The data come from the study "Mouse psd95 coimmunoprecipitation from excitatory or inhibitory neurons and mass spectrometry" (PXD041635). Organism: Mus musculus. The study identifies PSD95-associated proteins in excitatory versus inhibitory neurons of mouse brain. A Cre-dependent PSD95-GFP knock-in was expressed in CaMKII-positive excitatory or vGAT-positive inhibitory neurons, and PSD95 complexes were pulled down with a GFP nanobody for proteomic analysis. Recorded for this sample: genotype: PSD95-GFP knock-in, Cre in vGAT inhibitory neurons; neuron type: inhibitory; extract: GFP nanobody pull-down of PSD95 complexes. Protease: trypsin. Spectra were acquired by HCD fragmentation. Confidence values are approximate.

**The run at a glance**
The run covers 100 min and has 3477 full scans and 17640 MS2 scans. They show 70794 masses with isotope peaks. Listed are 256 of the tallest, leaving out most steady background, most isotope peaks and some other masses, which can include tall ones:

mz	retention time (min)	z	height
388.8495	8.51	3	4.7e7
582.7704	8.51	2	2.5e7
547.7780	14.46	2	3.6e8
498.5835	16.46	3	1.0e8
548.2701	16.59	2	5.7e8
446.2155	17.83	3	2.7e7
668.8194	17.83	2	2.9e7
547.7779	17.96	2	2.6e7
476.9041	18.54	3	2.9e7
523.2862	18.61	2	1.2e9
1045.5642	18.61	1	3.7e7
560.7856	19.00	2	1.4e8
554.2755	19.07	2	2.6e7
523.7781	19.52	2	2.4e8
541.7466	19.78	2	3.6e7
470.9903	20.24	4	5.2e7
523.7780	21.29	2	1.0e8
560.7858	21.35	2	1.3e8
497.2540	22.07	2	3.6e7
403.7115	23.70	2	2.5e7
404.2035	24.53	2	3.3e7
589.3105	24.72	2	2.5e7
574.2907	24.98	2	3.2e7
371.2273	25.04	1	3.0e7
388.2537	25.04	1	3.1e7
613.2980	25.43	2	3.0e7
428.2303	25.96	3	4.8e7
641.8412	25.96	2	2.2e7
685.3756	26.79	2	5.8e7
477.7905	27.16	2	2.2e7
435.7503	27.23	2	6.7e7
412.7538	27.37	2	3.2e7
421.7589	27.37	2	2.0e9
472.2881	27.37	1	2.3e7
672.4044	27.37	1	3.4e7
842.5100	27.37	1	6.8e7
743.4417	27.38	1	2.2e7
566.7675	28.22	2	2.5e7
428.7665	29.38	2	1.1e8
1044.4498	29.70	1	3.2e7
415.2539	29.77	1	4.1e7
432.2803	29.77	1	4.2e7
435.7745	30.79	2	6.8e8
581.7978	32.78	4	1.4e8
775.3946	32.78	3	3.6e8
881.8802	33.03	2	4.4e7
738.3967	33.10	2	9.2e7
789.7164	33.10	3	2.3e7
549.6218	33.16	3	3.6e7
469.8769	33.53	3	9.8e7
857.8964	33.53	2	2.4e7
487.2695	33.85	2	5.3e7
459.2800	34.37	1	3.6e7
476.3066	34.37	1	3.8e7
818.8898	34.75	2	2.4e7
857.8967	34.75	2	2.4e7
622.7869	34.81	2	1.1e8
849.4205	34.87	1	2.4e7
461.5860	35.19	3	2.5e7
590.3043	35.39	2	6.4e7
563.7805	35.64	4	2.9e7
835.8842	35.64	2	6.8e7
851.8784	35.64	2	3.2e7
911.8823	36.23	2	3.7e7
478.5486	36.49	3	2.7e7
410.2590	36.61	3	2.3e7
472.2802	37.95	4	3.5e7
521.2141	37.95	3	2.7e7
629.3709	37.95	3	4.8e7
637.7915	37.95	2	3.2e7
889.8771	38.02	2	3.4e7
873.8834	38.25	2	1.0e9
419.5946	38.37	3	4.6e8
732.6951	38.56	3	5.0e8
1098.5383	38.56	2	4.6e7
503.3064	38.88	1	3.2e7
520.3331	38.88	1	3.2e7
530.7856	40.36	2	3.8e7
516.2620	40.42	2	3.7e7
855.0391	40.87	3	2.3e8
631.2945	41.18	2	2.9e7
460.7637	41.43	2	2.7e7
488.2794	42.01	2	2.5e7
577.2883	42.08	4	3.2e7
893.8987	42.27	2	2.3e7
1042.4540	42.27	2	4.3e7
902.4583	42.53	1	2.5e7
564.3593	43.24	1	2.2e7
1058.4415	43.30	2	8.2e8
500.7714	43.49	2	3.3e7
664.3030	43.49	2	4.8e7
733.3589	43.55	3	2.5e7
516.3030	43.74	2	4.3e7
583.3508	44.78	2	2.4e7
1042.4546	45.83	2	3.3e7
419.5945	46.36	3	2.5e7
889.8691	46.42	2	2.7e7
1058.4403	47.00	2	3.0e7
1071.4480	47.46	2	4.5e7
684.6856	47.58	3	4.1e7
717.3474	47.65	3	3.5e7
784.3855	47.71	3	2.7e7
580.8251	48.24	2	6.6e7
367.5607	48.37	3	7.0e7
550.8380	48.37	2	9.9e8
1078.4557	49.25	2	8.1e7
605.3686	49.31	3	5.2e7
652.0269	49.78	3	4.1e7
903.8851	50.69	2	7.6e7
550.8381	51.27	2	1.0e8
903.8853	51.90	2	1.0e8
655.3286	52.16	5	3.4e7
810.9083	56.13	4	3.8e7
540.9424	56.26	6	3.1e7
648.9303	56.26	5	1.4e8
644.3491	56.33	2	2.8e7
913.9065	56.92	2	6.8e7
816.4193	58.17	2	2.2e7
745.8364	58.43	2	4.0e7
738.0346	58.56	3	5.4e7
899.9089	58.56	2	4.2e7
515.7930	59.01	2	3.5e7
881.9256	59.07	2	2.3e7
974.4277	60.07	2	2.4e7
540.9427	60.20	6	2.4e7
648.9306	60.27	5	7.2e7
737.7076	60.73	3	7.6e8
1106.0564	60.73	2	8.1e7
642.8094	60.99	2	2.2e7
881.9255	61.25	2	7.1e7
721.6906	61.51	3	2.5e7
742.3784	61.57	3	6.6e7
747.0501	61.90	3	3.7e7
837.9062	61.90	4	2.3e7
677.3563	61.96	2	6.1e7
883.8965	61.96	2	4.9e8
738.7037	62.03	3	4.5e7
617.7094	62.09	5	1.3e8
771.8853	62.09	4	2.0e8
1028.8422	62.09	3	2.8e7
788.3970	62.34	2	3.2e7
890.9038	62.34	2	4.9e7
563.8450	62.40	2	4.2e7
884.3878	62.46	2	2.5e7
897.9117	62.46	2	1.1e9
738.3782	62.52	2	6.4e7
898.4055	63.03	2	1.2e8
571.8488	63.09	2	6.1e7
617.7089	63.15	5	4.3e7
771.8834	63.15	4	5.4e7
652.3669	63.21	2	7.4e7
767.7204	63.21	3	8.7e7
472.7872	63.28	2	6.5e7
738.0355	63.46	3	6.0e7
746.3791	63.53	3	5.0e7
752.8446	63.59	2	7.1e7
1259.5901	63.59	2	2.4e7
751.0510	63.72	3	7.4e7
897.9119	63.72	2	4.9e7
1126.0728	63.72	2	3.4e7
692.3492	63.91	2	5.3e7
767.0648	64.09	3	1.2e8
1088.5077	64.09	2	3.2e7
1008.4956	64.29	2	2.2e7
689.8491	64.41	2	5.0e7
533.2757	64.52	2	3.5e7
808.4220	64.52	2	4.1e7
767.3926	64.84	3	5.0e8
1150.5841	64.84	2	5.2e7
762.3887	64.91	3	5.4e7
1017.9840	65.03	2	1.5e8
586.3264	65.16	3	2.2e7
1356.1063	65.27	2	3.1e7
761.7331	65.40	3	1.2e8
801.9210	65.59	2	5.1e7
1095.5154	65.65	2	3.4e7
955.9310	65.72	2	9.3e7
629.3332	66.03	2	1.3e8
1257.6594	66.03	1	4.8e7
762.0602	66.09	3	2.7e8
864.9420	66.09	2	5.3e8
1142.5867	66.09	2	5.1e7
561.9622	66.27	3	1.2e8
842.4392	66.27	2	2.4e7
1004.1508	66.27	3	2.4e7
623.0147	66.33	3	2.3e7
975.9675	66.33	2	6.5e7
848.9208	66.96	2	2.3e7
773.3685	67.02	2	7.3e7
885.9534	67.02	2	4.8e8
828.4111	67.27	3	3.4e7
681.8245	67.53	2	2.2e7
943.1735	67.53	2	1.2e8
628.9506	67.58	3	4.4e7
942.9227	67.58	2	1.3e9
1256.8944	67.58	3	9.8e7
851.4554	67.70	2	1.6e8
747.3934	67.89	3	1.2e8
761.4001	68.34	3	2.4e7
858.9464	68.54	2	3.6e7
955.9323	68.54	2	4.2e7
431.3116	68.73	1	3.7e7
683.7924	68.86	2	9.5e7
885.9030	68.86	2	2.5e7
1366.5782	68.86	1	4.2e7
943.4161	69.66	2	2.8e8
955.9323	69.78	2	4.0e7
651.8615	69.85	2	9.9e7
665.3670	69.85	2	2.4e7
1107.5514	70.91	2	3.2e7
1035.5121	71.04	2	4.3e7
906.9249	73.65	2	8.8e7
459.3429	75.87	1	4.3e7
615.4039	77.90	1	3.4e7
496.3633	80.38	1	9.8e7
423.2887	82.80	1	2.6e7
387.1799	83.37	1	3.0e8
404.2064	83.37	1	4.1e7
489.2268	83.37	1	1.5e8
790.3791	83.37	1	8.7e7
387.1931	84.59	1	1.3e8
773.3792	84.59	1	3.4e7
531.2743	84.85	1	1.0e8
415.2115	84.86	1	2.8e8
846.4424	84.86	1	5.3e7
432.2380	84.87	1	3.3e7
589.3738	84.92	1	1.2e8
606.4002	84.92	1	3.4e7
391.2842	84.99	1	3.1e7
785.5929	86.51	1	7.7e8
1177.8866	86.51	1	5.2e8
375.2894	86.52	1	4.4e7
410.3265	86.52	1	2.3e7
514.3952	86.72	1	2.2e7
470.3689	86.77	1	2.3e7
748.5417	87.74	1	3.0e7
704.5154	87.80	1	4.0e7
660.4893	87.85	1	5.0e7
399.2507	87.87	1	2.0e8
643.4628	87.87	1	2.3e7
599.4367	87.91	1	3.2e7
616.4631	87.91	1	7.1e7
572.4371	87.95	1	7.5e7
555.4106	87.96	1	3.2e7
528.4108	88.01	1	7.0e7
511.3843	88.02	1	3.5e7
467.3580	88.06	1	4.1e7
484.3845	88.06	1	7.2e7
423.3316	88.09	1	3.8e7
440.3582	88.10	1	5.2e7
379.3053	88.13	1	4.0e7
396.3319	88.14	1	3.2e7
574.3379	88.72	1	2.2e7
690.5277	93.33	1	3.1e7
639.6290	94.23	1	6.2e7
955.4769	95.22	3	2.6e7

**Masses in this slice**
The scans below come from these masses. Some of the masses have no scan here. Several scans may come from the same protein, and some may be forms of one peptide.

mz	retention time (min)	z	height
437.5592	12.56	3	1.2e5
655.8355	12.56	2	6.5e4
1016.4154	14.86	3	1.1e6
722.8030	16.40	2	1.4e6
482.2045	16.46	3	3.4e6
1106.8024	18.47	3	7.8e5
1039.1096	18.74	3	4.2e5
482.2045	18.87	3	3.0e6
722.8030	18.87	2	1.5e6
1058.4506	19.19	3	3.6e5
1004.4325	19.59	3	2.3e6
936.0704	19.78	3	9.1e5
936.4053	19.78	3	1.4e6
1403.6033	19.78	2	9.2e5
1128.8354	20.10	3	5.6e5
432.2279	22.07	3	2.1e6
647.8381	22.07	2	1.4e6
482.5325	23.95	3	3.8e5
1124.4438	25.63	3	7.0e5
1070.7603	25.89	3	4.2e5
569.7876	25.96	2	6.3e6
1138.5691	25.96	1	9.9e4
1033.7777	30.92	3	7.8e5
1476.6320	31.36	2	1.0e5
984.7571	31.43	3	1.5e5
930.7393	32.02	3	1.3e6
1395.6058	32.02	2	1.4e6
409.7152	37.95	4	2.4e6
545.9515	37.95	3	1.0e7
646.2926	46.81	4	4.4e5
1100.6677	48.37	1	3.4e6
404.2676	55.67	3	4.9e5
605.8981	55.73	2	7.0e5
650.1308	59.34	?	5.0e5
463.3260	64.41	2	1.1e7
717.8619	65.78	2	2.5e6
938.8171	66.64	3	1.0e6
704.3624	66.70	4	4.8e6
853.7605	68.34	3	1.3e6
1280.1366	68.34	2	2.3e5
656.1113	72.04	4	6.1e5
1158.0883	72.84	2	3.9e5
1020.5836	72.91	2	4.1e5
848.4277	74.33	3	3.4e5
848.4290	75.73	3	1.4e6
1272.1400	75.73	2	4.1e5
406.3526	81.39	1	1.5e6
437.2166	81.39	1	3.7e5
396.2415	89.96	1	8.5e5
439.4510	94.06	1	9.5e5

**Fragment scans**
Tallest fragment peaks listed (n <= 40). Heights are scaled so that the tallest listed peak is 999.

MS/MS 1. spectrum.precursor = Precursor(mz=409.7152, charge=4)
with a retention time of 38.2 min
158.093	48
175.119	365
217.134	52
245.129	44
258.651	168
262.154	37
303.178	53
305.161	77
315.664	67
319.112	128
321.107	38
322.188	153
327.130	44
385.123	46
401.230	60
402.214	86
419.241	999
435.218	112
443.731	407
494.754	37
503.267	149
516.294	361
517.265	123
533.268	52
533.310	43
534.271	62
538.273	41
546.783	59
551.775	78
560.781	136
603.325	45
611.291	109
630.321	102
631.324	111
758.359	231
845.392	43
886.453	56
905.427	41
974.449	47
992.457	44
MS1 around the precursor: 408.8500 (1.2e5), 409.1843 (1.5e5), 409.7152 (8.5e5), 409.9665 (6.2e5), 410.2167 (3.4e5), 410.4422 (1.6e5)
Call: KFQRPNDFSPPFR
Match confidence: confident
Protein: Glutamate receptor ionotropic, NMDA 2B (Grin2b, Q01097)
Explained peaks:
158.093	y1-NH3
175.119	y1
217.134	int. PF-CO
245.129	int. PF
258.651	y4²⁺
305.161	y2-NH3
322.188	y2
327.130	int. PND
401.230	y3-H2O
402.214	y3-NH3
419.241	y3
435.218	b7-NH3²⁺
443.731	b7²⁺
516.294	y4
517.265	b8²⁺
551.775	b9-H2O²⁺
560.781	b9²⁺
603.325	y5
886.453	b7

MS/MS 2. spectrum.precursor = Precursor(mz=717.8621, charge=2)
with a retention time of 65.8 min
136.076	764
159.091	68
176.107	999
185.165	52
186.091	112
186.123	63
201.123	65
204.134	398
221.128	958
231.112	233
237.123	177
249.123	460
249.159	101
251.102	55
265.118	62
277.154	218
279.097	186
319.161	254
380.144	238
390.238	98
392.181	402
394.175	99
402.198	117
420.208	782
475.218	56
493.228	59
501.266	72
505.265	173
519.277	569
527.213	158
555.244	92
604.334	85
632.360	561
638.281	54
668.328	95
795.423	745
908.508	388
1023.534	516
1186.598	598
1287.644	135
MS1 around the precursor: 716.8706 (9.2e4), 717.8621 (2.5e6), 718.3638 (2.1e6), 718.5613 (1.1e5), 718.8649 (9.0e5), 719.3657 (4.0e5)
Call: FTYDLYLVTN(deam)GK
Match confidence: confident
Protein: Glutamate receptor ionotropic, NMDA 2B (Grin2b, Q01097) (or a close relative)
Explained peaks:
136.076	immonium Y
186.123	y2-H2O
201.123	int. VT
204.134	y2
221.128	a2
231.112	b2-H2O
237.123	int. TY-CO
249.123	b2
249.159	int. LY-CO
251.102	int. YD-CO
265.118	int. TY
277.154	int. LY
279.097	int. YD
319.161	y3
380.144	int. TYD
390.238	int. LYL
392.181	int. YDL
394.175	b3-H2O
402.198	y4-H2O
420.208	y4
493.228	int. TYDL
501.266	y5-H2O
505.265	int. DLYL
519.277	y5
527.213	b4
555.244	int. YDLY
632.360	y6
795.423	y7
908.508	y8
1023.534	y9
1186.598	y10
1287.644	y11

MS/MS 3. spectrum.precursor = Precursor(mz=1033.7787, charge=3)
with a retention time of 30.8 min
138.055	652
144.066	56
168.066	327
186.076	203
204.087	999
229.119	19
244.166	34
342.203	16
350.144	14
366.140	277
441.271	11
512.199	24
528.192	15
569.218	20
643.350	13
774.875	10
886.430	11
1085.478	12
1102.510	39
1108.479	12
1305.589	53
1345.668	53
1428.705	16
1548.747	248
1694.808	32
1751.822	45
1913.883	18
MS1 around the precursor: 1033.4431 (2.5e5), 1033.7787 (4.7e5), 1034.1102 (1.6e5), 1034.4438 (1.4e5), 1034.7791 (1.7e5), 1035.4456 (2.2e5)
Call: VELVAMNETDPK plus an N-glycan near 1753 Da; its composition is open, taking the precursor as the M+1 isotope peak
Match confidence: probable
Protein: Glutamate receptor ionotropic, NMDA 2B (Grin2b, Q01097)
Explained peaks:
138.055	HexNAc fragment
144.066	HexNAc fragment
168.066	HexNAc-2H2O
186.076	HexNAc-H2O
204.087	HexNAc
229.119	b2
244.166	y2
342.203	b3
366.140	HexHexNAc
441.271	b4
512.199	HexHexNAcFuc
528.192	Hex2HexNAc
643.350	b6
774.875	Y1²⁺
886.430	b8
1085.478	b10-NH3
1102.510	b10
1345.668	Y0
1548.747	Y1
1694.808	Y1+Fuc
1751.822	Y2
1913.883	Y3

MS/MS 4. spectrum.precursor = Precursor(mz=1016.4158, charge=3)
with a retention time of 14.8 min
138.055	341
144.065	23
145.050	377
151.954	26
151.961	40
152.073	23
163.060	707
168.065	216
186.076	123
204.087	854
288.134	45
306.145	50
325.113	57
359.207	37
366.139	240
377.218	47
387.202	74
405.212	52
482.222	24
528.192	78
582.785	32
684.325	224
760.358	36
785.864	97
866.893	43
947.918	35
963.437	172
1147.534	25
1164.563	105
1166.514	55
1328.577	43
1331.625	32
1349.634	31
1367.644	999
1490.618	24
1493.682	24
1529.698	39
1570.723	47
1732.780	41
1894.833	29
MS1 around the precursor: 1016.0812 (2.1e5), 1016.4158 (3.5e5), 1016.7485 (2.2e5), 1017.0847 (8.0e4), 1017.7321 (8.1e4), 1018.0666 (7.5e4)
Call: FGTVPNGSTER with an N-glycan of about 1882 Da, composition not settled, taking the precursor as the M+1 isotope peak
Match confidence: probable
Protein: Glutamate receptor ionotropic, NMDA 2B (Grin2b, Q01097) (or a close relative)
Explained peaks:
138.055	HexNAc fragment
144.065	HexNAc fragment
168.065	HexNAc-2H2O
186.076	HexNAc-H2O
204.087	HexNAc
288.134	b3-H2O
306.145	b3
366.139	HexHexNAc
377.218	a4
387.202	b4-H2O
405.212	b4
528.192	Hex2HexNAc
582.785	Y0²⁺
684.325	Y1²⁺
760.358	b8
785.864	Y2²⁺
866.893	Y3²⁺
947.918	Y4²⁺
1164.563	Y0
1367.644	Y1
1570.723	Y2
1732.780	Y3
1894.833	Y4

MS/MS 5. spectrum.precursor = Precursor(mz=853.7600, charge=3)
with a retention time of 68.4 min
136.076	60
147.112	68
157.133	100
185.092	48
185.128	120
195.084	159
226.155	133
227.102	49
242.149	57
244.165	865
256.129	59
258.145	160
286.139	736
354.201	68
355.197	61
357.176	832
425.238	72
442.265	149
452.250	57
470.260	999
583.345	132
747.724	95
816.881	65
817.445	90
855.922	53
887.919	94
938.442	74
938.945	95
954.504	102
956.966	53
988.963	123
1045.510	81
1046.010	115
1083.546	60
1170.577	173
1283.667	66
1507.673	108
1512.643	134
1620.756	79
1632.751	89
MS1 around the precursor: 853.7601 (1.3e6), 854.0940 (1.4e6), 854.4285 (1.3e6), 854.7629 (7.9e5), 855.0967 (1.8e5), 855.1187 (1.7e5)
Call: DGIAIITTAASDM(ox)LSEHSFIPEPK
Match confidence: confident
Protein: Glutamate receptor ionotropic, NMDA 2B (Grin2b, Q01097)
Explained peaks:
147.112	y1
157.133	int. IA-CO
185.128	int. IA
226.155	y2-H2O
227.102	int. PE
242.149	int. GIA
244.165	y2
258.145	a3
286.139	b3
355.197	y3-H2O
357.176	b4
442.265	a5
452.250	b5-H2O
470.260	b5
583.345	b6
816.881	y14²⁺
817.445	y7
855.922	y16-CH4SO²⁺
887.919	y16²⁺
938.442	y17²⁺
938.945	y17²⁺ 13C
954.504	y8
988.963	b19²⁺
1045.510	b20²⁺
1046.010	b20²⁺ 13C
1083.546	y9
1170.577	y10
1283.667	y11
1632.751	y14

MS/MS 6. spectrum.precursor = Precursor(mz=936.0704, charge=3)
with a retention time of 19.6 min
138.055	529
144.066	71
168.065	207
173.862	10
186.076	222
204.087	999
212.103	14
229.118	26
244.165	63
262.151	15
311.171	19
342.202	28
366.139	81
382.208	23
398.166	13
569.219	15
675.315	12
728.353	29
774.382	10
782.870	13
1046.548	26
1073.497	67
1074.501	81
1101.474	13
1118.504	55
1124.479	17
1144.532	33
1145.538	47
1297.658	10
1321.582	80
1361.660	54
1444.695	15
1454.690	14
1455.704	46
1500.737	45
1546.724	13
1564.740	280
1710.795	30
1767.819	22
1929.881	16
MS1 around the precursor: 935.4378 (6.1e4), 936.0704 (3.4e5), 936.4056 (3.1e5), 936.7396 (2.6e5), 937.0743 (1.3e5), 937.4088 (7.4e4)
Call: VELVAM(ox)N(HexNAc4Hex3Fuc1)ETDPK
Match confidence: probable
Protein: Glutamate receptor ionotropic, NMDA 2B (Grin2b, Q01097)
Explained peaks:
138.055	HexNAc fragment
144.066	HexNAc fragment
168.065	HexNAc-2H2O
186.076	HexNAc-H2O
204.087	HexNAc
229.118	b2
244.165	y2
342.202	b3
366.139	HexHexNAc
782.870	Y1²⁺
1101.474	b10-NH3
1118.504	b10
1361.660	Y0
1564.740	Y1
1710.795	Y1+Fuc
1767.819	Y2
1929.881	Y3

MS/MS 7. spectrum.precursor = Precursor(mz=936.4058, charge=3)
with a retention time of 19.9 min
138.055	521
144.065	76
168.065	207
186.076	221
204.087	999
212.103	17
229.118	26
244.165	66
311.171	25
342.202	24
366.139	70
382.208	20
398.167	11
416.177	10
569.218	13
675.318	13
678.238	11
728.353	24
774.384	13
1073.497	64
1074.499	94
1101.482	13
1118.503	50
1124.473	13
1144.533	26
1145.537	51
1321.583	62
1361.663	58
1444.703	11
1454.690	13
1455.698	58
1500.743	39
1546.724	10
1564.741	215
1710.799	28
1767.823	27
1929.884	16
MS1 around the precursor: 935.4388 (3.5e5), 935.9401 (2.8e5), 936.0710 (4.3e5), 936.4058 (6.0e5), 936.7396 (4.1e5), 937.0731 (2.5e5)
Call: VELVAM(ox)N(HexNAc4Hex3Fuc1)ETDPK selected as M+1
Match confidence: probable
Protein: Glutamate receptor ionotropic, NMDA 2B (Grin2b, Q01097)
Explained peaks:
138.055	HexNAc fragment
144.065	HexNAc fragment
168.065	HexNAc-2H2O
186.076	HexNAc-H2O
204.087	HexNAc
229.118	b2
244.165	y2
342.202	b3
366.139	HexHexNAc
1101.482	b10-NH3
1118.503	b10
1361.663	Y0
1564.741	Y1
1710.799	Y1+Fuc
1767.823	Y2
1929.884	Y3

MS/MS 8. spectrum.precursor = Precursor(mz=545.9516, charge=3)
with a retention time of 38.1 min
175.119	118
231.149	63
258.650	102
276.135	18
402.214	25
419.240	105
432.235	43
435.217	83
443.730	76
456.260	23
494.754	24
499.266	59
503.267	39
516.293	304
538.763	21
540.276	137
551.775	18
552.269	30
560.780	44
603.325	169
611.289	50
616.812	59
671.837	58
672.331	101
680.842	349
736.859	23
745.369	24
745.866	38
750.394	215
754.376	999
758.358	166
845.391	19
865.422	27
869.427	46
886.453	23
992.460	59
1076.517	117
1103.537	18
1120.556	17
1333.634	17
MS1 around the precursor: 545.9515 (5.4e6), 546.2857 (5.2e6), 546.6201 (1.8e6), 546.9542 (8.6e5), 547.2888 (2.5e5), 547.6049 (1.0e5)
The same neutral mass as scan 1, in a different charge state and at about the same time. Recurring here: scan 1's b7, b7²⁺, b9²⁺, y1, y3, y4, y4²⁺ and y5.
Call: KFQRPNDFSPPFR
Match confidence: confident
Protein: Glutamate receptor ionotropic, NMDA 2B (Grin2b, Q01097)
Explained peaks:
175.119	y1
258.650	y4²⁺
276.135	int. FQ
402.214	y3-NH3
419.240	y3
432.235	int. FQR
435.217	b7-NH3²⁺
443.730	b7²⁺
499.266	y4-NH3
516.293	y4
538.763	y9²⁺
540.276	prec-NH3³⁺
551.775	b9-H2O²⁺
552.269	b9-NH3²⁺
560.780	b9²⁺
603.325	y5
616.812	y10²⁺
671.837	y11-H2O²⁺
672.331	y11-NH3²⁺
680.842	y11²⁺
745.369	y12-H2O²⁺
745.866	y12-NH3²⁺
750.394	y6
754.376	y12²⁺
865.422	y7
869.427	b7-NH3
886.453	b7
1076.517	y9
1103.537	b9-NH3
1120.556	b9

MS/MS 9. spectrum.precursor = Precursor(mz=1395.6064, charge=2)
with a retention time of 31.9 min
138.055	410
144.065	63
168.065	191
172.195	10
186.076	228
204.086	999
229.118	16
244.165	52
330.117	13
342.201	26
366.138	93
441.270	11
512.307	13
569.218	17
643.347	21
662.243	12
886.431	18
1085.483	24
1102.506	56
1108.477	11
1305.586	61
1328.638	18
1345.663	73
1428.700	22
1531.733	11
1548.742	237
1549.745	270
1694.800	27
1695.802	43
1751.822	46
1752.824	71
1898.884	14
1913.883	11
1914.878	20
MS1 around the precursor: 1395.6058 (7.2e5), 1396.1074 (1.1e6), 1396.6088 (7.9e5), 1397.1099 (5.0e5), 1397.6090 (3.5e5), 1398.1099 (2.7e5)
Call: VELVAMN(HexNAc4Hex3Fuc1)ETDPK
Match confidence: probable
Protein: Glutamate receptor ionotropic, NMDA 2B (Grin2b, Q01097)
Explained peaks:
138.055	HexNAc fragment
144.065	HexNAc fragment
168.065	HexNAc-2H2O
186.076	HexNAc-H2O
204.086	HexNAc
229.118	b2
244.165	y2
342.201	b3
366.138	HexHexNAc
441.270	b4
512.307	b5
643.347	b6
886.431	b8
1085.483	b10-NH3
1102.506	b10
1345.663	Y0
1548.742	Y1
1549.745	Y1 13C
1694.800	Y1+Fuc
1695.802	Y1+Fuc 13C
1751.822	Y2
1752.824	Y2 13C
1913.883	Y3
1914.878	Y3 13C

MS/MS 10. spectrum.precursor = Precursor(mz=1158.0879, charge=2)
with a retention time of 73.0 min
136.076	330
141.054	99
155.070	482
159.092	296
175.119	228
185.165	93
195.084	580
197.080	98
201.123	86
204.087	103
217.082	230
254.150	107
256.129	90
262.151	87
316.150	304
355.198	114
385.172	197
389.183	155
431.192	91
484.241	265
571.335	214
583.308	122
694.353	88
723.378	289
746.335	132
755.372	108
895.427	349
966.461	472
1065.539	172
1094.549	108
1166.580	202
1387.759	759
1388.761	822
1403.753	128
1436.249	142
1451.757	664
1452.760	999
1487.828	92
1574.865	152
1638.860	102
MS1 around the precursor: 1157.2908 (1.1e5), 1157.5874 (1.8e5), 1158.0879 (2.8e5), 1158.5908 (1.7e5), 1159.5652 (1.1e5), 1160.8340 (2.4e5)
Call: SEVVDFSVPFIETGISVM(ox)VSR selected as M+1
Match confidence: probable
Protein: Glutamate receptor ionotropic, NMDA 2B (Grin2b, Q01097)
Explained peaks:
175.119	y1
217.082	b2
262.151	y2
316.150	b3
694.353	y6
746.335	b7-H2O
1094.549	y10
1387.759	y13-CH4SO
1388.761	y13-CH4SO 13C
1451.757	y13
1452.760	y13 13C

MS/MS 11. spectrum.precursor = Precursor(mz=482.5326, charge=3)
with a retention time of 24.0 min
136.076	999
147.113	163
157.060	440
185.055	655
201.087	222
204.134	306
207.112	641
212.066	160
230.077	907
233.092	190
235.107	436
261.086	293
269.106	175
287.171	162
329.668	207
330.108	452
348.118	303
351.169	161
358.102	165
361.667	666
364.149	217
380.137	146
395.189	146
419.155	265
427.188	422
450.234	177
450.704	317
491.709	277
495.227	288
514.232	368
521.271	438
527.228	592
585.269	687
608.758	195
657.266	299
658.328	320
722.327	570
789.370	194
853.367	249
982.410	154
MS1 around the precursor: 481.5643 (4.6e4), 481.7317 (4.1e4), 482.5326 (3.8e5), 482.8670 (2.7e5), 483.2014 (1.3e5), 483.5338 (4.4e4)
Call: N(deam)NYAEMHAYM(ox)GK
Match confidence: possible
Alternative assignments: NN(deam)YAEMHAYM(ox)GK, possible
The peaks do not settle the modification site.
Protein: Glutamate receptor ionotropic, NMDA 2B (Grin2b, Q01097)
Explained peaks, assuming the first:
136.076	immonium Y
147.113	y1
201.087	int. AE
204.134	y2
207.112	int. YA-CO
212.066	b2-H2O
230.077	b2
235.107	int. YA
269.106	int. MH
287.171	y3-CH4SO
329.668	y6-CH4SO²⁺
351.169	y3
361.667	y6²⁺
364.149	int. YAE
395.189	y7-CH4SO²⁺
427.188	y7²⁺
450.234	y4-CH4SO
491.709	y8²⁺
495.227	y9-CH4SO²⁺
514.232	y4
521.271	y5-CH4SO
527.228	y9²⁺
585.269	y5
608.758	y10²⁺
657.266	y11-NH3²⁺
658.328	y6-CH4SO
722.327	y6
789.370	y7-CH4SO
853.367	y7
982.410	y8

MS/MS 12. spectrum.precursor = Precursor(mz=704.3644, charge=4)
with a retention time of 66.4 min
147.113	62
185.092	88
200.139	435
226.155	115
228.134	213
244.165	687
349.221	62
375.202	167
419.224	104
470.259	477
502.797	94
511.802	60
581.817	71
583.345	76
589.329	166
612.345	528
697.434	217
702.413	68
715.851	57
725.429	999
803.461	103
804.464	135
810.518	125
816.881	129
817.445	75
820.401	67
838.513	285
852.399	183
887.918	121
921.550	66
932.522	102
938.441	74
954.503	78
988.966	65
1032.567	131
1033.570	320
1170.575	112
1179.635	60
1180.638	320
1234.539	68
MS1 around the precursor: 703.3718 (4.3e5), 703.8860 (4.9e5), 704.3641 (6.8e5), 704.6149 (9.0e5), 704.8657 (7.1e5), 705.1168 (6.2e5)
Compared with scan 5, the neutral mass is about 255.17 Da heavier. The peaks in common include that scan's y1, y2, y7, y8, y10, y14²⁺, y16²⁺ and y17²⁺. Moved by the same mass: scan 5's b4 to 612.345 (b6 here), b5 to 725.429 (b7 here), b6 to 838.513 (b8 here).
Call: VRDGIAIITTAASDM(ox)LSEHSFIPEPK
Match confidence: confident
Protein: Glutamate receptor ionotropic, NMDA 2B (Grin2b, Q01097)
Explained peaks:
147.113	y1
226.155	y2-H2O
244.165	y2
470.259	y4
511.802	b10-H2O²⁺
583.345	y5
612.345	b6
697.434	a7
715.851	y12²⁺
725.429	b7
810.518	a8
816.881	y14²⁺
817.445	y7
820.401	y15-CH4SO²⁺
838.513	b8
852.399	y15²⁺
887.918	y16²⁺
921.550	b9-H2O
938.441	y17²⁺
954.503	y8
988.966	y18²⁺
1170.575	y10

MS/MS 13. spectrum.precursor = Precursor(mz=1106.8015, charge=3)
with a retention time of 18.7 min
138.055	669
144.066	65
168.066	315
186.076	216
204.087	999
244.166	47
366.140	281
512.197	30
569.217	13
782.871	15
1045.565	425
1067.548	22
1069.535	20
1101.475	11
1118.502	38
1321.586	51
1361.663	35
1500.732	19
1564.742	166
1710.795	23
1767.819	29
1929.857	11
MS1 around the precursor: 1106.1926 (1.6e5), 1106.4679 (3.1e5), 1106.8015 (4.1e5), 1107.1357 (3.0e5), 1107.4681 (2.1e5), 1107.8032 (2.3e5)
Call: not identified

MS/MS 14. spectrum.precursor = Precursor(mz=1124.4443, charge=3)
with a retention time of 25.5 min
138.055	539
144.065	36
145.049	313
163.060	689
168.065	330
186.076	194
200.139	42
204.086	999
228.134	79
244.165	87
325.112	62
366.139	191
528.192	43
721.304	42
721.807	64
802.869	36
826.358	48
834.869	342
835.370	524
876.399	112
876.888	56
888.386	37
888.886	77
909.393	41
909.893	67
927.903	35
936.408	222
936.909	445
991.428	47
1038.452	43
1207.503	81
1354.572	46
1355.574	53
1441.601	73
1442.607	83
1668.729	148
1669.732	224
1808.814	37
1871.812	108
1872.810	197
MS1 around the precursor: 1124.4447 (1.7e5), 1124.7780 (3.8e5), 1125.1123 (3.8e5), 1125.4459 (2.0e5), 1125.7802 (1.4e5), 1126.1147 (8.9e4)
Call: N(HexNAc2Hex8)LSFSEDGYQM(ox)HPK
Match confidence: probable
Protein: Glutamate receptor ionotropic, NMDA 2B (Grin2b, Q01097)
Explained peaks:
138.055	HexNAc fragment
144.065	HexNAc fragment
168.065	HexNAc-2H2O
186.076	HexNAc-H2O
200.139	a2
204.086	HexNAc
228.134	b2
244.165	y2
366.139	HexHexNAc
528.192	Hex2HexNAc
721.304	y12²⁺
721.807	y12²⁺ 13C
834.869	Y0²⁺
835.370	Y0²⁺ 13C
876.399	y7
936.408	Y1²⁺
936.909	Y1²⁺ 13C
991.428	y8
1207.503	y10
1354.572	y11
1355.574	y11 13C
1441.601	y12
1442.607	y12 13C
1668.729	Y0
1669.732	Y0 13C
1871.812	Y1
1872.810	Y1 13C

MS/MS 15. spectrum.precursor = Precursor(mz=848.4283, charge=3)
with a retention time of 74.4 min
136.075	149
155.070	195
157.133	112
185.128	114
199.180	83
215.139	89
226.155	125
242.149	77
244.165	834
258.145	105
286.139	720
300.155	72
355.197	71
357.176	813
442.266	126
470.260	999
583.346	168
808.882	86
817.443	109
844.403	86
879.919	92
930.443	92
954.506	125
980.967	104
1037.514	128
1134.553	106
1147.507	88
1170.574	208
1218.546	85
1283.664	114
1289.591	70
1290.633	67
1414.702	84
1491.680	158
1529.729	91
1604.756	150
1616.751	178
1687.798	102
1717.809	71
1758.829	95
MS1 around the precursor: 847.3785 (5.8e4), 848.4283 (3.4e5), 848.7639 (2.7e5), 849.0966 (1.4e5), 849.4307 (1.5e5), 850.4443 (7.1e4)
Relative to scan 5, the neutral mass is about 16.00 Da lighter. The peaks in common include scan 5's b4, b5, b6, y2, y7, y8, y10 and y11. Moved by the same mass, divided by the ion's charge: that scan's b19²⁺ to 980.967, b20²⁺ to 1037.514, y14 to 1616.751, y14²⁺ to 808.882, y16²⁺ to 879.919.
Call: DGIAIITTAASDMLSEHSFIPEPK
Match confidence: confident
Protein: Glutamate receptor ionotropic, NMDA 2B (Grin2b, Q01097)
Explained peaks:
157.133	int. IA-CO
185.128	int. IA
215.139	int. IT
226.155	y2-H2O
242.149	int. GIA
244.165	y2
258.145	a3
286.139	b3
355.197	y3-H2O
357.176	b4
442.266	a5
470.260	b5
583.346	b6
808.882	y14²⁺
817.443	y7
844.403	y15²⁺
879.919	y16²⁺
930.443	y17²⁺
954.506	y8
980.967	b19²⁺
1037.514	b20²⁺
1170.574	y10
1283.664	y11
1414.702	y12
1529.729	y13
1616.751	y14
1687.798	y15
1758.829	y16

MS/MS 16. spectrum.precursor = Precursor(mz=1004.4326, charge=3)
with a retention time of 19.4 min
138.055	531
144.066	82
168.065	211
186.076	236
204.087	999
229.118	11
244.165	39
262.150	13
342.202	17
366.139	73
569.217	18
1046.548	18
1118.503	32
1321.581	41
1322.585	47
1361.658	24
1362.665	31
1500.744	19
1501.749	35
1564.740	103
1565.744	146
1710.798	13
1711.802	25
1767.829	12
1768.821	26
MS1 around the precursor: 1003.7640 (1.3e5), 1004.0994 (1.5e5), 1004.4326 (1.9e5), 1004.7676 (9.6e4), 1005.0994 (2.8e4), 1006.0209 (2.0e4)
Call: VELVAM(ox)N(HexNAc5Hex3Fuc1)ETDPK selected as M+2
Match confidence: probable
Protein: Glutamate receptor ionotropic, NMDA 2B (Grin2b, Q01097)
Explained peaks:
138.055	HexNAc fragment
144.066	HexNAc fragment
168.065	HexNAc-2H2O
186.076	HexNAc-H2O
204.087	HexNAc
229.118	b2
244.165	y2
342.202	b3
366.139	HexHexNAc
1118.503	b10
1361.658	Y0
1362.665	Y0 13C
1564.740	Y1
1565.744	Y1 13C
1710.798	Y1+Fuc
1711.802	Y1+Fuc 13C
1767.829	Y2
1768.821	Y2 13C

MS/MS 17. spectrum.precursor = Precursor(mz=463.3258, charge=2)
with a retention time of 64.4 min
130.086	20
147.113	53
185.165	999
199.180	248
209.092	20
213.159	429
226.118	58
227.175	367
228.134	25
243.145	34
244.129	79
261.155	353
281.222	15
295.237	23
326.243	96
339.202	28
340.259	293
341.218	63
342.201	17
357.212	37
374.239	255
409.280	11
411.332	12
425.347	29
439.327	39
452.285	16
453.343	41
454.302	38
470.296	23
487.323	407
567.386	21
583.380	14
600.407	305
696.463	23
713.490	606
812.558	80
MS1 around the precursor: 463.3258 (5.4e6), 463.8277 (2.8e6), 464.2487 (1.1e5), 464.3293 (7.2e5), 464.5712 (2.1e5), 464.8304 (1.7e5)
Call: LVIILLNK
Match confidence: confident
Protein: Glutamate receptor ionotropic, NMDA 2B (Grin2b, Q01097)
Explained peaks:
130.086	y1-NH3
147.113	y1
185.165	a2
199.180	int. II-CO
213.159	b2
227.175	int. II
228.134	int. LN
243.145	y2-H2O
244.129	y2-NH3
261.155	y2
326.243	b3
340.259	int. IIL
341.218	int. LLN
357.212	y3-NH3
374.239	y3
411.332	a4
439.327	b4
453.343	int. IILL
454.302	int. ILLN
470.296	y4-NH3
487.323	y4
583.380	y5-NH3
600.407	y5
696.463	y6-NH3
713.490	y6
812.558	y7

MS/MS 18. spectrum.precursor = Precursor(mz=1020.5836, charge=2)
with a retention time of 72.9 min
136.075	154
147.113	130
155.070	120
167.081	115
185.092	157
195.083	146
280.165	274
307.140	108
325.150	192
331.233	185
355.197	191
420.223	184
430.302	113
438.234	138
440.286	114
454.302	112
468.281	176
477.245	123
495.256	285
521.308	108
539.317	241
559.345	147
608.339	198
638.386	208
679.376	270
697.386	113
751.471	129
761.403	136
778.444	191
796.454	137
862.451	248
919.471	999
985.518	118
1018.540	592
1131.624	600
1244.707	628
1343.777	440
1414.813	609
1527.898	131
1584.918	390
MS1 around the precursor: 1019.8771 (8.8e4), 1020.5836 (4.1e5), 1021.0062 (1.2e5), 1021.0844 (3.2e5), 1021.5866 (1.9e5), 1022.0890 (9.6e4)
Call: SAPSIGIAVILVGTSDEVAIK
Match confidence: confident
Protein: Glutamate receptor ionotropic, NMDA 2B (Grin2b, Q01097)
Explained peaks:
147.113	y1
167.081	int. PS-H2O
185.092	int. PS
325.150	b4-H2O
331.233	y3
355.197	int. PSIG
430.302	y4
438.234	b5-H2O
468.281	int. PSIGI
495.256	b6-H2O
539.317	int. PSIGIA
559.345	y5
608.339	b7-H2O
679.376	b8-H2O
697.386	b8
761.403	y7
778.444	b9-H2O
796.454	b9
862.451	y8
919.471	y9
1018.540	y10
1131.624	y11
1244.707	y12
1343.777	y13
1414.813	y14
1527.898	y15
1584.918	y16

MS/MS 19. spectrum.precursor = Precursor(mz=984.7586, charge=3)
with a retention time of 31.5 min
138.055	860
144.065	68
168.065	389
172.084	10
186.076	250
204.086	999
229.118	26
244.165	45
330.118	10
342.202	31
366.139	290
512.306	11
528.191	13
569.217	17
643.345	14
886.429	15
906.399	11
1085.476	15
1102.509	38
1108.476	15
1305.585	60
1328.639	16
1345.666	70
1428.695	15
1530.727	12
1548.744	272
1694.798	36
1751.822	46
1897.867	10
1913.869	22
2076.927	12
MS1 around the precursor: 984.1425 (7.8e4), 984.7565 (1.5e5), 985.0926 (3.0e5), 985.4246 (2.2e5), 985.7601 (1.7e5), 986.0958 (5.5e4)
Call: VELVAMN(HexNAc4Hex4Fuc1)ETDPK
Match confidence: probable
Protein: Glutamate receptor ionotropic, NMDA 2B (Grin2b, Q01097)
Explained peaks:
138.055	HexNAc fragment
144.065	HexNAc fragment
168.065	HexNAc-2H2O
186.076	HexNAc-H2O
204.086	HexNAc
229.118	b2
244.165	y2
342.202	b3
366.139	HexHexNAc
512.306	b5
528.191	Hex2HexNAc
643.345	b6
886.429	b8
1085.476	b10-NH3
1102.509	b10
1345.666	Y0
1548.744	Y1
1694.798	Y1+Fuc
1751.822	Y2
1897.867	Y2+Fuc
1913.869	Y3

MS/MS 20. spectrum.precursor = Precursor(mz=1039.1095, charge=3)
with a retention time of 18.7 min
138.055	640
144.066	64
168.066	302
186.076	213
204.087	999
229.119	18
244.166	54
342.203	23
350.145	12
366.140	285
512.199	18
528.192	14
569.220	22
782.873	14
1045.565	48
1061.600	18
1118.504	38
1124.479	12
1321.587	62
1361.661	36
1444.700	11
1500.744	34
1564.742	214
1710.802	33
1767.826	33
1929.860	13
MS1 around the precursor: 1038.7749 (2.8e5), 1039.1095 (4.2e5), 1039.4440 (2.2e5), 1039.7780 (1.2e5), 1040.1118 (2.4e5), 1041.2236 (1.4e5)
Call: VELVAM(ox)NETDPK, glycosylated (about 1753 Da of glycan, composition uncertain), taking the precursor as the M+1 isotope peak
Match confidence: probable
Protein: Glutamate receptor ionotropic, NMDA 2B (Grin2b, Q01097)
Explained peaks:
138.055	HexNAc fragment
144.066	HexNAc fragment
168.066	HexNAc-2H2O
186.076	HexNAc-H2O
204.087	HexNAc
229.119	b2
244.166	y2
342.203	b3
366.140	HexHexNAc
512.199	HexHexNAcFuc
528.192	Hex2HexNAc
782.873	Y1²⁺
1118.504	b10
1361.661	Y0
1564.742	Y1
1710.802	Y1+Fuc
1767.826	Y2
1929.860	Y3

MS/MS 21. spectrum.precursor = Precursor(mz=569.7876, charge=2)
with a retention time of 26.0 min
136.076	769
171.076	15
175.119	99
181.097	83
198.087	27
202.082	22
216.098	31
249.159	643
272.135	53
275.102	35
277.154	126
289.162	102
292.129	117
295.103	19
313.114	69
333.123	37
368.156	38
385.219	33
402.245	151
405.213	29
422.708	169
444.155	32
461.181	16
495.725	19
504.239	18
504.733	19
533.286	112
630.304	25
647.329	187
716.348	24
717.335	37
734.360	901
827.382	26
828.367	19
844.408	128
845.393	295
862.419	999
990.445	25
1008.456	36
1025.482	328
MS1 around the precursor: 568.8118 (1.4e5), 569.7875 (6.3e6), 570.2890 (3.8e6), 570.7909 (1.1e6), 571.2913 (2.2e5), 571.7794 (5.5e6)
Call: IYQSNMLNR
Match confidence: confident
Protein: Glutamate receptor ionotropic, NMDA 2B (Grin2b, Q01097)
Explained peaks:
136.076	immonium Y
175.119	y1
198.087	int. QS-H2O
202.082	int. SN
216.098	int. QS
249.159	a2
272.135	y2-NH3
277.154	b2
289.162	y2
292.129	int. YQ
333.123	int. SNM
385.219	y3-NH3
402.245	y3
405.213	b3
422.708	y7-H2O²⁺
461.181	int. QSNM
504.239	y8-H2O²⁺
504.733	y8-NH3²⁺
533.286	y4
630.304	y5-NH3
647.329	y5
716.348	y6-H2O
717.335	y6-NH3
734.360	y6
844.408	y7-H2O
845.393	y7-NH3
862.419	y7
1008.456	y8-NH3
1025.482	y8

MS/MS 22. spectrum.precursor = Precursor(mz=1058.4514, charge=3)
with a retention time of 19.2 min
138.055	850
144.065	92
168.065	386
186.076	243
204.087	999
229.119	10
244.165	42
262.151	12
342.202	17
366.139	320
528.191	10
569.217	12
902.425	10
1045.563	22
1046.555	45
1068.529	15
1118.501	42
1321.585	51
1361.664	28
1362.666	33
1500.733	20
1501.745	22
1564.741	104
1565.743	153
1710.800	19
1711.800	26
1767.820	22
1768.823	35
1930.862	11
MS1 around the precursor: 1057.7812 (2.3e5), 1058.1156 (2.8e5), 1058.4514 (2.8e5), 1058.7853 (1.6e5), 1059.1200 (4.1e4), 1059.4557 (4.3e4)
Call: VELVAM(ox)N(HexNAc5Hex4Fuc1)ETDPK selected as M+2
Match confidence: probable
Protein: Glutamate receptor ionotropic, NMDA 2B (Grin2b, Q01097)
Explained peaks:
138.055	HexNAc fragment
144.065	HexNAc fragment
168.065	HexNAc-2H2O
186.076	HexNAc-H2O
204.087	HexNAc
229.119	b2
244.165	y2
342.202	b3
366.139	HexHexNAc
528.191	Hex2HexNAc
902.425	b8
1118.501	b10
1361.664	Y0
1362.666	Y0 13C
1564.741	Y1
1565.743	Y1 13C
1710.800	Y1+Fuc
1711.800	Y1+Fuc 13C
1767.820	Y2
1768.823	Y2 13C

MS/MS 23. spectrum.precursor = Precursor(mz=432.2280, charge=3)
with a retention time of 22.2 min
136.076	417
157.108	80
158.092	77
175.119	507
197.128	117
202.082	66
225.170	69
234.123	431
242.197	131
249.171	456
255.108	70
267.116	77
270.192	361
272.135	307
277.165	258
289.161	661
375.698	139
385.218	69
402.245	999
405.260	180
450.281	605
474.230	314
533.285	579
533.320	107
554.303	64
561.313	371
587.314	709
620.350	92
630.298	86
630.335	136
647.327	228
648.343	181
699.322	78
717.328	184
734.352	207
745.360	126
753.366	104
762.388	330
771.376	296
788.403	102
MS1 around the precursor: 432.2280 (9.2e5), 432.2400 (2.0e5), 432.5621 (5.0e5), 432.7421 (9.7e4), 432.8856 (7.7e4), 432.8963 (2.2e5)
Compared with scan 21, the neutral mass is about 156.10 Da heavier. The peaks in common include scan 21's y1, y2, y3, y4, y5 and y6. Moved by the same mass: scan 21's b3 to 561.313 (b4 here).
Call: RIYQSNMLNR
Match confidence: confident
Protein: Glutamate receptor ionotropic, NMDA 2B (Grin2b, Q01097)
Explained peaks:
136.076	immonium Y
157.108	y1-H2O
158.092	y1-NH3
175.119	y1
202.082	int. SN
242.197	a2
270.192	b2
272.135	y2-NH3
289.161	y2
385.218	y3-NH3
402.245	y3
405.260	a3
533.285	y4
533.320	a4
561.313	b4
620.350	a5
630.298	y5-NH3
630.335	b5-H2O
647.327	y5
648.343	b5
717.328	y6-NH3
734.352	y6
745.360	b6-NH3
762.388	b6

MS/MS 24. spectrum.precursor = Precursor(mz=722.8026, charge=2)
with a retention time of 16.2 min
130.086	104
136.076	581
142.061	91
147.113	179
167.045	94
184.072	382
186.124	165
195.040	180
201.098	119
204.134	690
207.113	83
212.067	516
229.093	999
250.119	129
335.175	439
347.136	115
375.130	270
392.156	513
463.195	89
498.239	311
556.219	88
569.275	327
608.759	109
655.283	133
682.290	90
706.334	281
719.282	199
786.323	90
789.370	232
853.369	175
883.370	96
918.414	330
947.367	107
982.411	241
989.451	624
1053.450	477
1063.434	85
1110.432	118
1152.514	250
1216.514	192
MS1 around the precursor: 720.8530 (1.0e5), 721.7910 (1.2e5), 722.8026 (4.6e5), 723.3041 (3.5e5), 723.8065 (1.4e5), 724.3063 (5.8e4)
Call: NNYAEM(ox)HAYMGK
Match confidence: confident
Protein: Glutamate receptor ionotropic, NMDA 2B (Grin2b, Q01097)
Explained peaks:
130.086	y1-NH3
136.076	immonium Y
147.113	y1
186.124	y2-H2O
201.098	a2
204.134	y2
212.067	b2-NH3
229.093	b2
335.175	y3
375.130	b3-NH3
392.156	b3
463.195	b4
498.239	y4
569.275	y5
608.759	y10²⁺
706.334	y6
789.370	y7-CH4SO
853.369	y7
883.370	b8-CH4SO
918.414	y8-CH4SO
947.367	b8
982.411	y8
989.451	y9-CH4SO
1053.450	y9
1110.432	b9
1152.514	y10-CH4SO
1216.514	y10

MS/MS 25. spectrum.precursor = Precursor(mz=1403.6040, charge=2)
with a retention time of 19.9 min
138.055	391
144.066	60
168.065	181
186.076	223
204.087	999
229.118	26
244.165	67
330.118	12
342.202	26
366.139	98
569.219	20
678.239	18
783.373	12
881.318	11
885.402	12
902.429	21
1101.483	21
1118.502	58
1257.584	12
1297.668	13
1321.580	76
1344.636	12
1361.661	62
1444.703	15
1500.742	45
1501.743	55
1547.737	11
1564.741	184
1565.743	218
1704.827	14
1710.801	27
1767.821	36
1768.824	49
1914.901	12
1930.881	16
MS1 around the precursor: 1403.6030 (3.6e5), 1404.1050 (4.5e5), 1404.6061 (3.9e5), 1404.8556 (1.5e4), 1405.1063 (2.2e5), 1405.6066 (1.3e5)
Call: VELVAM(ox)N(HexNAc4Hex3Fuc1)ETDPK
Match confidence: probable
Protein: Glutamate receptor ionotropic, NMDA 2B (Grin2b, Q01097)
Explained peaks:
138.055	HexNAc fragment
144.066	HexNAc fragment
168.065	HexNAc-2H2O
186.076	HexNAc-H2O
204.087	HexNAc
229.118	b2
244.165	y2
342.202	b3
366.139	HexHexNAc
885.402	b8-NH3
902.429	b8
1101.483	b10-NH3
1118.502	b10
1361.661	Y0
1564.741	Y1
1565.743	Y1 13C
1710.801	Y1+Fuc
1767.821	Y2
1768.824	Y2 13C

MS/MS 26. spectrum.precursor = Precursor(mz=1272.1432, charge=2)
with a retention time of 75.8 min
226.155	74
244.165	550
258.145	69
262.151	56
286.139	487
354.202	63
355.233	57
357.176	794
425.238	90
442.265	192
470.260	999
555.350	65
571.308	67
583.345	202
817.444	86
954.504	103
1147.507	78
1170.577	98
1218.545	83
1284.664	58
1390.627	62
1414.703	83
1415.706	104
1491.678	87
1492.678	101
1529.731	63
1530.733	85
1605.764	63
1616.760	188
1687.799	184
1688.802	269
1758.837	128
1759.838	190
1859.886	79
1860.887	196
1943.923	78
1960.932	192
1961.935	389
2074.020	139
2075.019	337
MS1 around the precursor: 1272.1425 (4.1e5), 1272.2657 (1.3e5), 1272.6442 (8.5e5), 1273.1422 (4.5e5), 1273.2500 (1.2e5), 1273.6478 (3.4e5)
Same neutral mass as scan 15, in a different charge state. Recurring here: scan 15's y7, y8, y10, y12, y13, y14, y15 and y16.
Call: DGIAIITTAASDMLSEHSFIPEPK
Match confidence: confident
Protein: Glutamate receptor ionotropic, NMDA 2B (Grin2b, Q01097)
Explained peaks:
226.155	y2-H2O
244.165	y2
258.145	a3
286.139	b3
355.233	int. GIAI
357.176	b4
442.265	a5
470.260	b5
555.350	a6
583.345	b6
817.444	y7
954.504	y8
1170.577	y10
1414.703	y12
1415.706	y12 13C
1529.731	y13
1530.733	y13 13C
1616.760	y14
1687.799	y15
1688.802	y15 13C
1758.837	y16
1759.838	y16 13C
1859.886	y17
1960.932	b19
1961.935	b19 13C
2074.020	b20
2075.019	b20 13C

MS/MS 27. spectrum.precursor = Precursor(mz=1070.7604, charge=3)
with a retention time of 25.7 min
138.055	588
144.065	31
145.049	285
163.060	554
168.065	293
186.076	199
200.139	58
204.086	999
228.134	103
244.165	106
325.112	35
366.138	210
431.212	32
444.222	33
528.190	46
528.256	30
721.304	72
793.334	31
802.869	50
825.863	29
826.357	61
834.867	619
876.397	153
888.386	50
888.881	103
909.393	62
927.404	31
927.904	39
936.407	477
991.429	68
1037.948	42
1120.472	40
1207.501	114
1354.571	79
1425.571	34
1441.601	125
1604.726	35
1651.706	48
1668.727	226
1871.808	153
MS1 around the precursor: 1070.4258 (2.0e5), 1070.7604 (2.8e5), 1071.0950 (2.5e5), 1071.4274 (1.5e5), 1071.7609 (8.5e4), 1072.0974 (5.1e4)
Call: N(HexNAc2Hex7)LSFSEDGYQM(ox)HPK selected as M+1
Match confidence: probable
Protein: Glutamate receptor ionotropic, NMDA 2B (Grin2b, Q01097)
Explained peaks:
138.055	HexNAc fragment
144.065	HexNAc fragment
168.065	HexNAc-2H2O
186.076	HexNAc-H2O
200.139	a2
204.086	HexNAc
228.134	b2
244.165	y2
366.138	HexHexNAc
444.222	b4-H2O
528.190	Hex2HexNAc
528.256	y4
721.304	y12²⁺
793.334	b7
834.867	Y0²⁺
876.397	y7
936.407	Y1²⁺
991.429	y8
1037.948	Y2²⁺
1120.472	y9
1207.501	y10
1354.571	y11
1425.571	b12
1441.601	y12
1668.727	Y0
1871.808	Y1

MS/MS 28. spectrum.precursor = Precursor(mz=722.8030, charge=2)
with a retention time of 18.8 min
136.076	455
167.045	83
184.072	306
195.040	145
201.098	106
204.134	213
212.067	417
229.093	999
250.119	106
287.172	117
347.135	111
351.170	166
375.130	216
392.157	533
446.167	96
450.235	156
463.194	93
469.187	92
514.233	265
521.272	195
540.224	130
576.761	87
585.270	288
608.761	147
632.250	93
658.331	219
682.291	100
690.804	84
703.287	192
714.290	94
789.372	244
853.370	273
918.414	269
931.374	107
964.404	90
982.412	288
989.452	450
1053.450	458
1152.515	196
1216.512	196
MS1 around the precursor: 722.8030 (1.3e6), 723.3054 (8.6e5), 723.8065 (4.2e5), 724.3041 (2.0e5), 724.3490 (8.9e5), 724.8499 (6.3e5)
The same precursor as scan 24, but 3 min later. A modification may sit on another residue here, which would move the fragments between the two sites. Shared peaks include that scan's b3, b4, y2, y7, y8, y9, y10 and y10²⁺.
Call: NNYAEMHAYM(ox)GK
Match confidence: confident
Protein: Glutamate receptor ionotropic, NMDA 2B (Grin2b, Q01097)
Explained peaks:
136.076	immonium Y
201.098	a2
204.134	y2
212.067	b2-NH3
229.093	b2
287.172	y3-CH4SO
351.170	y3
375.130	b3-NH3
392.157	b3
446.167	b4-NH3
450.235	y4-CH4SO
463.194	b4
469.187	int. AEMH
514.233	y4
521.272	y5-CH4SO
576.761	y10-CH4SO²⁺
585.270	y5
608.761	y10²⁺
658.331	y6-CH4SO
690.804	prec-CH4SO²⁺
714.290	prec-NH3²⁺
789.372	y7-CH4SO
853.370	y7
918.414	y8-CH4SO
931.374	b8
964.404	y8-H2O
982.412	y8
989.452	y9-CH4SO
1053.450	y9
1152.515	y10-CH4SO
1216.512	y10

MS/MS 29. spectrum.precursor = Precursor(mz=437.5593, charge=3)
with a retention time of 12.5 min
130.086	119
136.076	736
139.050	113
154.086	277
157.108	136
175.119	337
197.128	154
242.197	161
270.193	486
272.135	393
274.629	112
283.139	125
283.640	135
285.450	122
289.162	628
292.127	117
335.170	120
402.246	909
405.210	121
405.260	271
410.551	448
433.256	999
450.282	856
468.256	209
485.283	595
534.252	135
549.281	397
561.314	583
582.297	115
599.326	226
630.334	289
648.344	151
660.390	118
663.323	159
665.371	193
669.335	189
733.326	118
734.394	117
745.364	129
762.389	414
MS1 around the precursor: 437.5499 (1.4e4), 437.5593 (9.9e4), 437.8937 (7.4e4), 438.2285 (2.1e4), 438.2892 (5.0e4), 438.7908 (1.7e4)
Compared with scan 23, the neutral mass is about 15.99 Da heavier. Recurring here: scan 23's b2, b4, b5, b6, y1, y2 and y3. Shifted by that mass: scan 23's y4 to 549.281, y5 to 663.323.
Call: RIYQSNM(ox)LNR
Match confidence: confident
Protein: Glutamate receptor ionotropic, NMDA 2B (Grin2b, Q01097)
Explained peaks:
136.076	immonium Y
157.108	y1-H2O
175.119	y1
242.197	a2
270.193	b2
272.135	y2-NH3
289.162	y2
292.127	int. YQ
402.246	y3
405.260	a3
433.256	b3
485.283	y4-CH4SO
549.281	y4
561.314	b4
599.326	y5-CH4SO
630.334	b5-H2O
648.344	b5
663.323	y5
733.326	y6-NH3
734.394	a6
745.364	b6-NH3
762.389	b6

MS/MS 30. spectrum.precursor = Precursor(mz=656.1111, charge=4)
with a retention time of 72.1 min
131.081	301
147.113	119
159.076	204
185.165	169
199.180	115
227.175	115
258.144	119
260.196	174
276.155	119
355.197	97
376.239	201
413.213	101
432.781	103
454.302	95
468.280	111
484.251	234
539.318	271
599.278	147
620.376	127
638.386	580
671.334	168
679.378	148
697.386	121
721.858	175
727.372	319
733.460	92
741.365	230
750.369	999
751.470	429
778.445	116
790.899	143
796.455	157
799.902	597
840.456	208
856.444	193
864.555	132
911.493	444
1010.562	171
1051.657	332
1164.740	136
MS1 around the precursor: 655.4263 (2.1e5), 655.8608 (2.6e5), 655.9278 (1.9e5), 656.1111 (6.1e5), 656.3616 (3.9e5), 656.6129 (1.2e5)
Call: SAPSIGIAVILVGTSDEVAIKDAHEK selected as M+1
Match confidence: confident
Protein: Glutamate receptor ionotropic, NMDA 2B (Grin2b, Q01097)
Explained peaks:
131.081	a2
147.113	y1
159.076	b2
199.180	int. IL-CO
227.175	int. IL
258.144	y2-H2O
276.155	y2
355.197	int. PSIG
413.213	y3
468.280	int. PSIGI
484.251	y4
539.318	int. PSIGIA
599.278	y5
671.334	y12²⁺
679.378	b8-H2O
697.386	b8
721.858	y13²⁺
727.372	y6
741.365	y14-H2O²⁺
750.369	y14²⁺
778.445	b9-H2O
790.899	y15-H2O²⁺
796.455	b9
799.902	y15²⁺
840.456	y7
856.444	y16²⁺
911.493	y8
1010.562	y9

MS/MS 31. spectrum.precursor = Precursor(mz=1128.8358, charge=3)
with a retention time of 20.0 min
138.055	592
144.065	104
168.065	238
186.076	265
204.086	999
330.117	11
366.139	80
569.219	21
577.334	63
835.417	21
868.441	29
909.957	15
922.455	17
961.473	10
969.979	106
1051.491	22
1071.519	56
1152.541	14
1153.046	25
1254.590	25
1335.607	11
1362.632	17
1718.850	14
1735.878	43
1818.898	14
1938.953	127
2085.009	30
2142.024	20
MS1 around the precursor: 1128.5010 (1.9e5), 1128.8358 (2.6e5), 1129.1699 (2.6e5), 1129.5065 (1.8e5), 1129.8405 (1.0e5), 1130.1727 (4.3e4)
Call: IISEN(HexNAc5Hex3Fuc1)KTDEEPGYIK selected as M+1
Match confidence: probable
Protein: Glutamate receptor ionotropic, NMDA 2B (Grin2b, Q01097)
Explained peaks:
138.055	HexNAc fragment
144.065	HexNAc fragment
168.065	HexNAc-2H2O
186.076	HexNAc-H2O
204.086	HexNAc
366.139	HexHexNAc
577.334	y5
835.417	y7
868.441	Y0²⁺
969.979	Y1²⁺
1051.491	y9
1071.519	Y2²⁺
1152.541	Y3²⁺
1153.046	Y3²⁺ 13C
1735.878	Y0
1938.953	Y1
2085.009	Y1+Fuc
2142.024	Y2

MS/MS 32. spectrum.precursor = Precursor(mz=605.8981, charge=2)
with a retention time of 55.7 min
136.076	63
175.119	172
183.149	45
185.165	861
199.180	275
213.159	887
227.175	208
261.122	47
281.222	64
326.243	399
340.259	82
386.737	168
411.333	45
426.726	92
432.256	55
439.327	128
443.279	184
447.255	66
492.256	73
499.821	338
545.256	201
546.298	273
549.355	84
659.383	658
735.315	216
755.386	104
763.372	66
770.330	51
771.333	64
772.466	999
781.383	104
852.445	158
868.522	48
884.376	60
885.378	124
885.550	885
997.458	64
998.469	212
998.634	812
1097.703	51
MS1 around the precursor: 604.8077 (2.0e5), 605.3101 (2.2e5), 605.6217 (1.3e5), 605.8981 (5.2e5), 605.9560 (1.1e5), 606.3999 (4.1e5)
Against scan 17, this peptide measures about 285.14 Da heavier. Recurring here: that scan's b2, b3 and b4. Shifted by that mass: that scan's y1 to 432.256 (y3 here), y2 to 546.298 (y4 here), y3 to 659.383 (y5 here), y4 to 772.466 (y6 here), y5 to 885.550 (y7 here).
Call: LVIILLNKER
Match confidence: confident
Protein: Glutamate receptor ionotropic, NMDA 2B (Grin2b, Q01097)
Explained peaks:
175.119	y1
185.165	a2
199.180	int. II-CO
213.159	b2
227.175	int. II
326.243	b3
340.259	int. IIL
386.737	y6²⁺
411.333	a4
432.256	y3
439.327	b4
443.279	y7²⁺
499.821	y8²⁺
546.298	y4
549.355	y9²⁺
659.383	y5
772.466	y6
868.522	y7-NH3
885.550	y7
998.634	y8
1097.703	y9

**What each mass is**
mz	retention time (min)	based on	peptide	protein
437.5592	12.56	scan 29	RIYQSNM(ox)LNR	Grin2b
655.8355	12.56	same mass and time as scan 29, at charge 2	RIYQSNM(ox)LNR	Grin2b
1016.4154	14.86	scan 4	FGTVPNGSTER carrying about 1882 Da of N-glycan of unsettled composition, taking the precursor as the M+1 isotope peak	Grin2b (or a close relative)
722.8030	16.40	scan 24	NNYAEM(ox)HAYMGK	Grin2b
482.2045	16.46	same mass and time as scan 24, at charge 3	NNYAEM(ox)HAYMGK	Grin2b
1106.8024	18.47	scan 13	unlabelled	-
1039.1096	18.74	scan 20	VELVAM(ox)NETDPK with an N-glycan of about 1753 Da, composition not settled, taking the precursor as the M+1 isotope peak	Grin2b
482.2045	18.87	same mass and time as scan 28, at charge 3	NNYAEMHAYM(ox)GK	Grin2b
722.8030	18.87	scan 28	NNYAEMHAYM(ox)GK	Grin2b
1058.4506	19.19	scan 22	VELVAM(ox)N(HexNAc5Hex4Fuc1)ETDPK selected as M+2	Grin2b
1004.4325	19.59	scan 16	VELVAM(ox)N(HexNAc5Hex3Fuc1)ETDPK selected as M+2	Grin2b
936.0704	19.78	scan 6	VELVAM(ox)N(HexNAc4Hex3Fuc1)ETDPK	Grin2b
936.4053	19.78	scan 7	VELVAM(ox)N(HexNAc4Hex3Fuc1)ETDPK selected as M+1	Grin2b
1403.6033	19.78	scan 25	VELVAM(ox)N(HexNAc4Hex3Fuc1)ETDPK	Grin2b
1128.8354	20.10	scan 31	IISEN(HexNAc5Hex3Fuc1)KTDEEPGYIK selected as M+1	Grin2b
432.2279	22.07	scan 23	RIYQSNMLNR	Grin2b
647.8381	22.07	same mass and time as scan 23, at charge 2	RIYQSNMLNR	Grin2b
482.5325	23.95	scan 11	N(deam)NYAEMHAYM(ox)GK (site uncertain)	Grin2b
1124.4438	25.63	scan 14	N(HexNAc2Hex8)LSFSEDGYQM(ox)HPK	Grin2b
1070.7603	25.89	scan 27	N(HexNAc2Hex7)LSFSEDGYQM(ox)HPK selected as M+1	Grin2b
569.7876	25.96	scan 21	IYQSNMLNR	Grin2b
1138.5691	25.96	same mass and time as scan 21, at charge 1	IYQSNMLNR	Grin2b
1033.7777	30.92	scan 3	VELVAMNETDPK plus an N-glycan near 1753 Da; its composition is open, taking the precursor as the M+1 isotope peak	Grin2b
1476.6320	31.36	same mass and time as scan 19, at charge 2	VELVAMN(HexNAc4Hex4Fuc1)ETDPK	Grin2b
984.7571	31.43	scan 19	VELVAMN(HexNAc4Hex4Fuc1)ETDPK	Grin2b
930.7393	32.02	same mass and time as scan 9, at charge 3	VELVAMN(HexNAc4Hex3Fuc1)ETDPK	Grin2b
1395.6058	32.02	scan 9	VELVAMN(HexNAc4Hex3Fuc1)ETDPK	Grin2b
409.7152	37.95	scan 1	KFQRPNDFSPPFR	Grin2b
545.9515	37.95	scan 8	KFQRPNDFSPPFR	Grin2b
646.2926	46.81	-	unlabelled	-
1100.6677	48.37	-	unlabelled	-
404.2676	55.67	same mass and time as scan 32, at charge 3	LVIILLNKER	Grin2b
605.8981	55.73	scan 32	LVIILLNKER	Grin2b
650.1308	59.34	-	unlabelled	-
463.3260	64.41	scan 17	LVIILLNK	Grin2b
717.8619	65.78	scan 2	FTYDLYLVTN(deam)GK	Grin2b (or a close relative)
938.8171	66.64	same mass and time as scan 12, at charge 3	VRDGIAIITTAASDM(ox)LSEHSFIPEPK	Grin2b
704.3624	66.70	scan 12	VRDGIAIITTAASDM(ox)LSEHSFIPEPK	Grin2b
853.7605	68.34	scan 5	DGIAIITTAASDM(ox)LSEHSFIPEPK	Grin2b
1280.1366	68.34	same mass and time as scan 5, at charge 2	DGIAIITTAASDM(ox)LSEHSFIPEPK	Grin2b
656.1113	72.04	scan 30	SAPSIGIAVILVGTSDEVAIKDAHEK selected as M+1	Grin2b
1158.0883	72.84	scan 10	SEVVDFSVPFIETGISVM(ox)VSR selected as M+1	Grin2b
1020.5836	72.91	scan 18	SAPSIGIAVILVGTSDEVAIK	Grin2b
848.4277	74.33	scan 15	DGIAIITTAASDMLSEHSFIPEPK	Grin2b
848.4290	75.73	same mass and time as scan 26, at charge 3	DGIAIITTAASDMLSEHSFIPEPK	Grin2b
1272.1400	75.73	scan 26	DGIAIITTAASDMLSEHSFIPEPK	Grin2b
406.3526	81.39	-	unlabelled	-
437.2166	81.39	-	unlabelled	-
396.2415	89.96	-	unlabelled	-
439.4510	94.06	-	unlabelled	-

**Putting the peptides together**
- Scans 1, 2, 3, 4, 5, 6, 7, 8, 9, 10, 11, 12, 14, 15, 16, 17, 18, 19, 20, 21, 22, 23, 24, 25, 26, 27, 28, 29, 30, 31 and 32: 16 peptides of Glutamate receptor ionotropic, NMDA 2B (Grin2b, Q01097). These scans cover residues 31-56, 68-79, 293-318, 328-337, 348-371, 440-454, 474-485, 520-540, 670-693 and 697-708 of its 1482 residues. 2 of the peptides could also come from a close relative.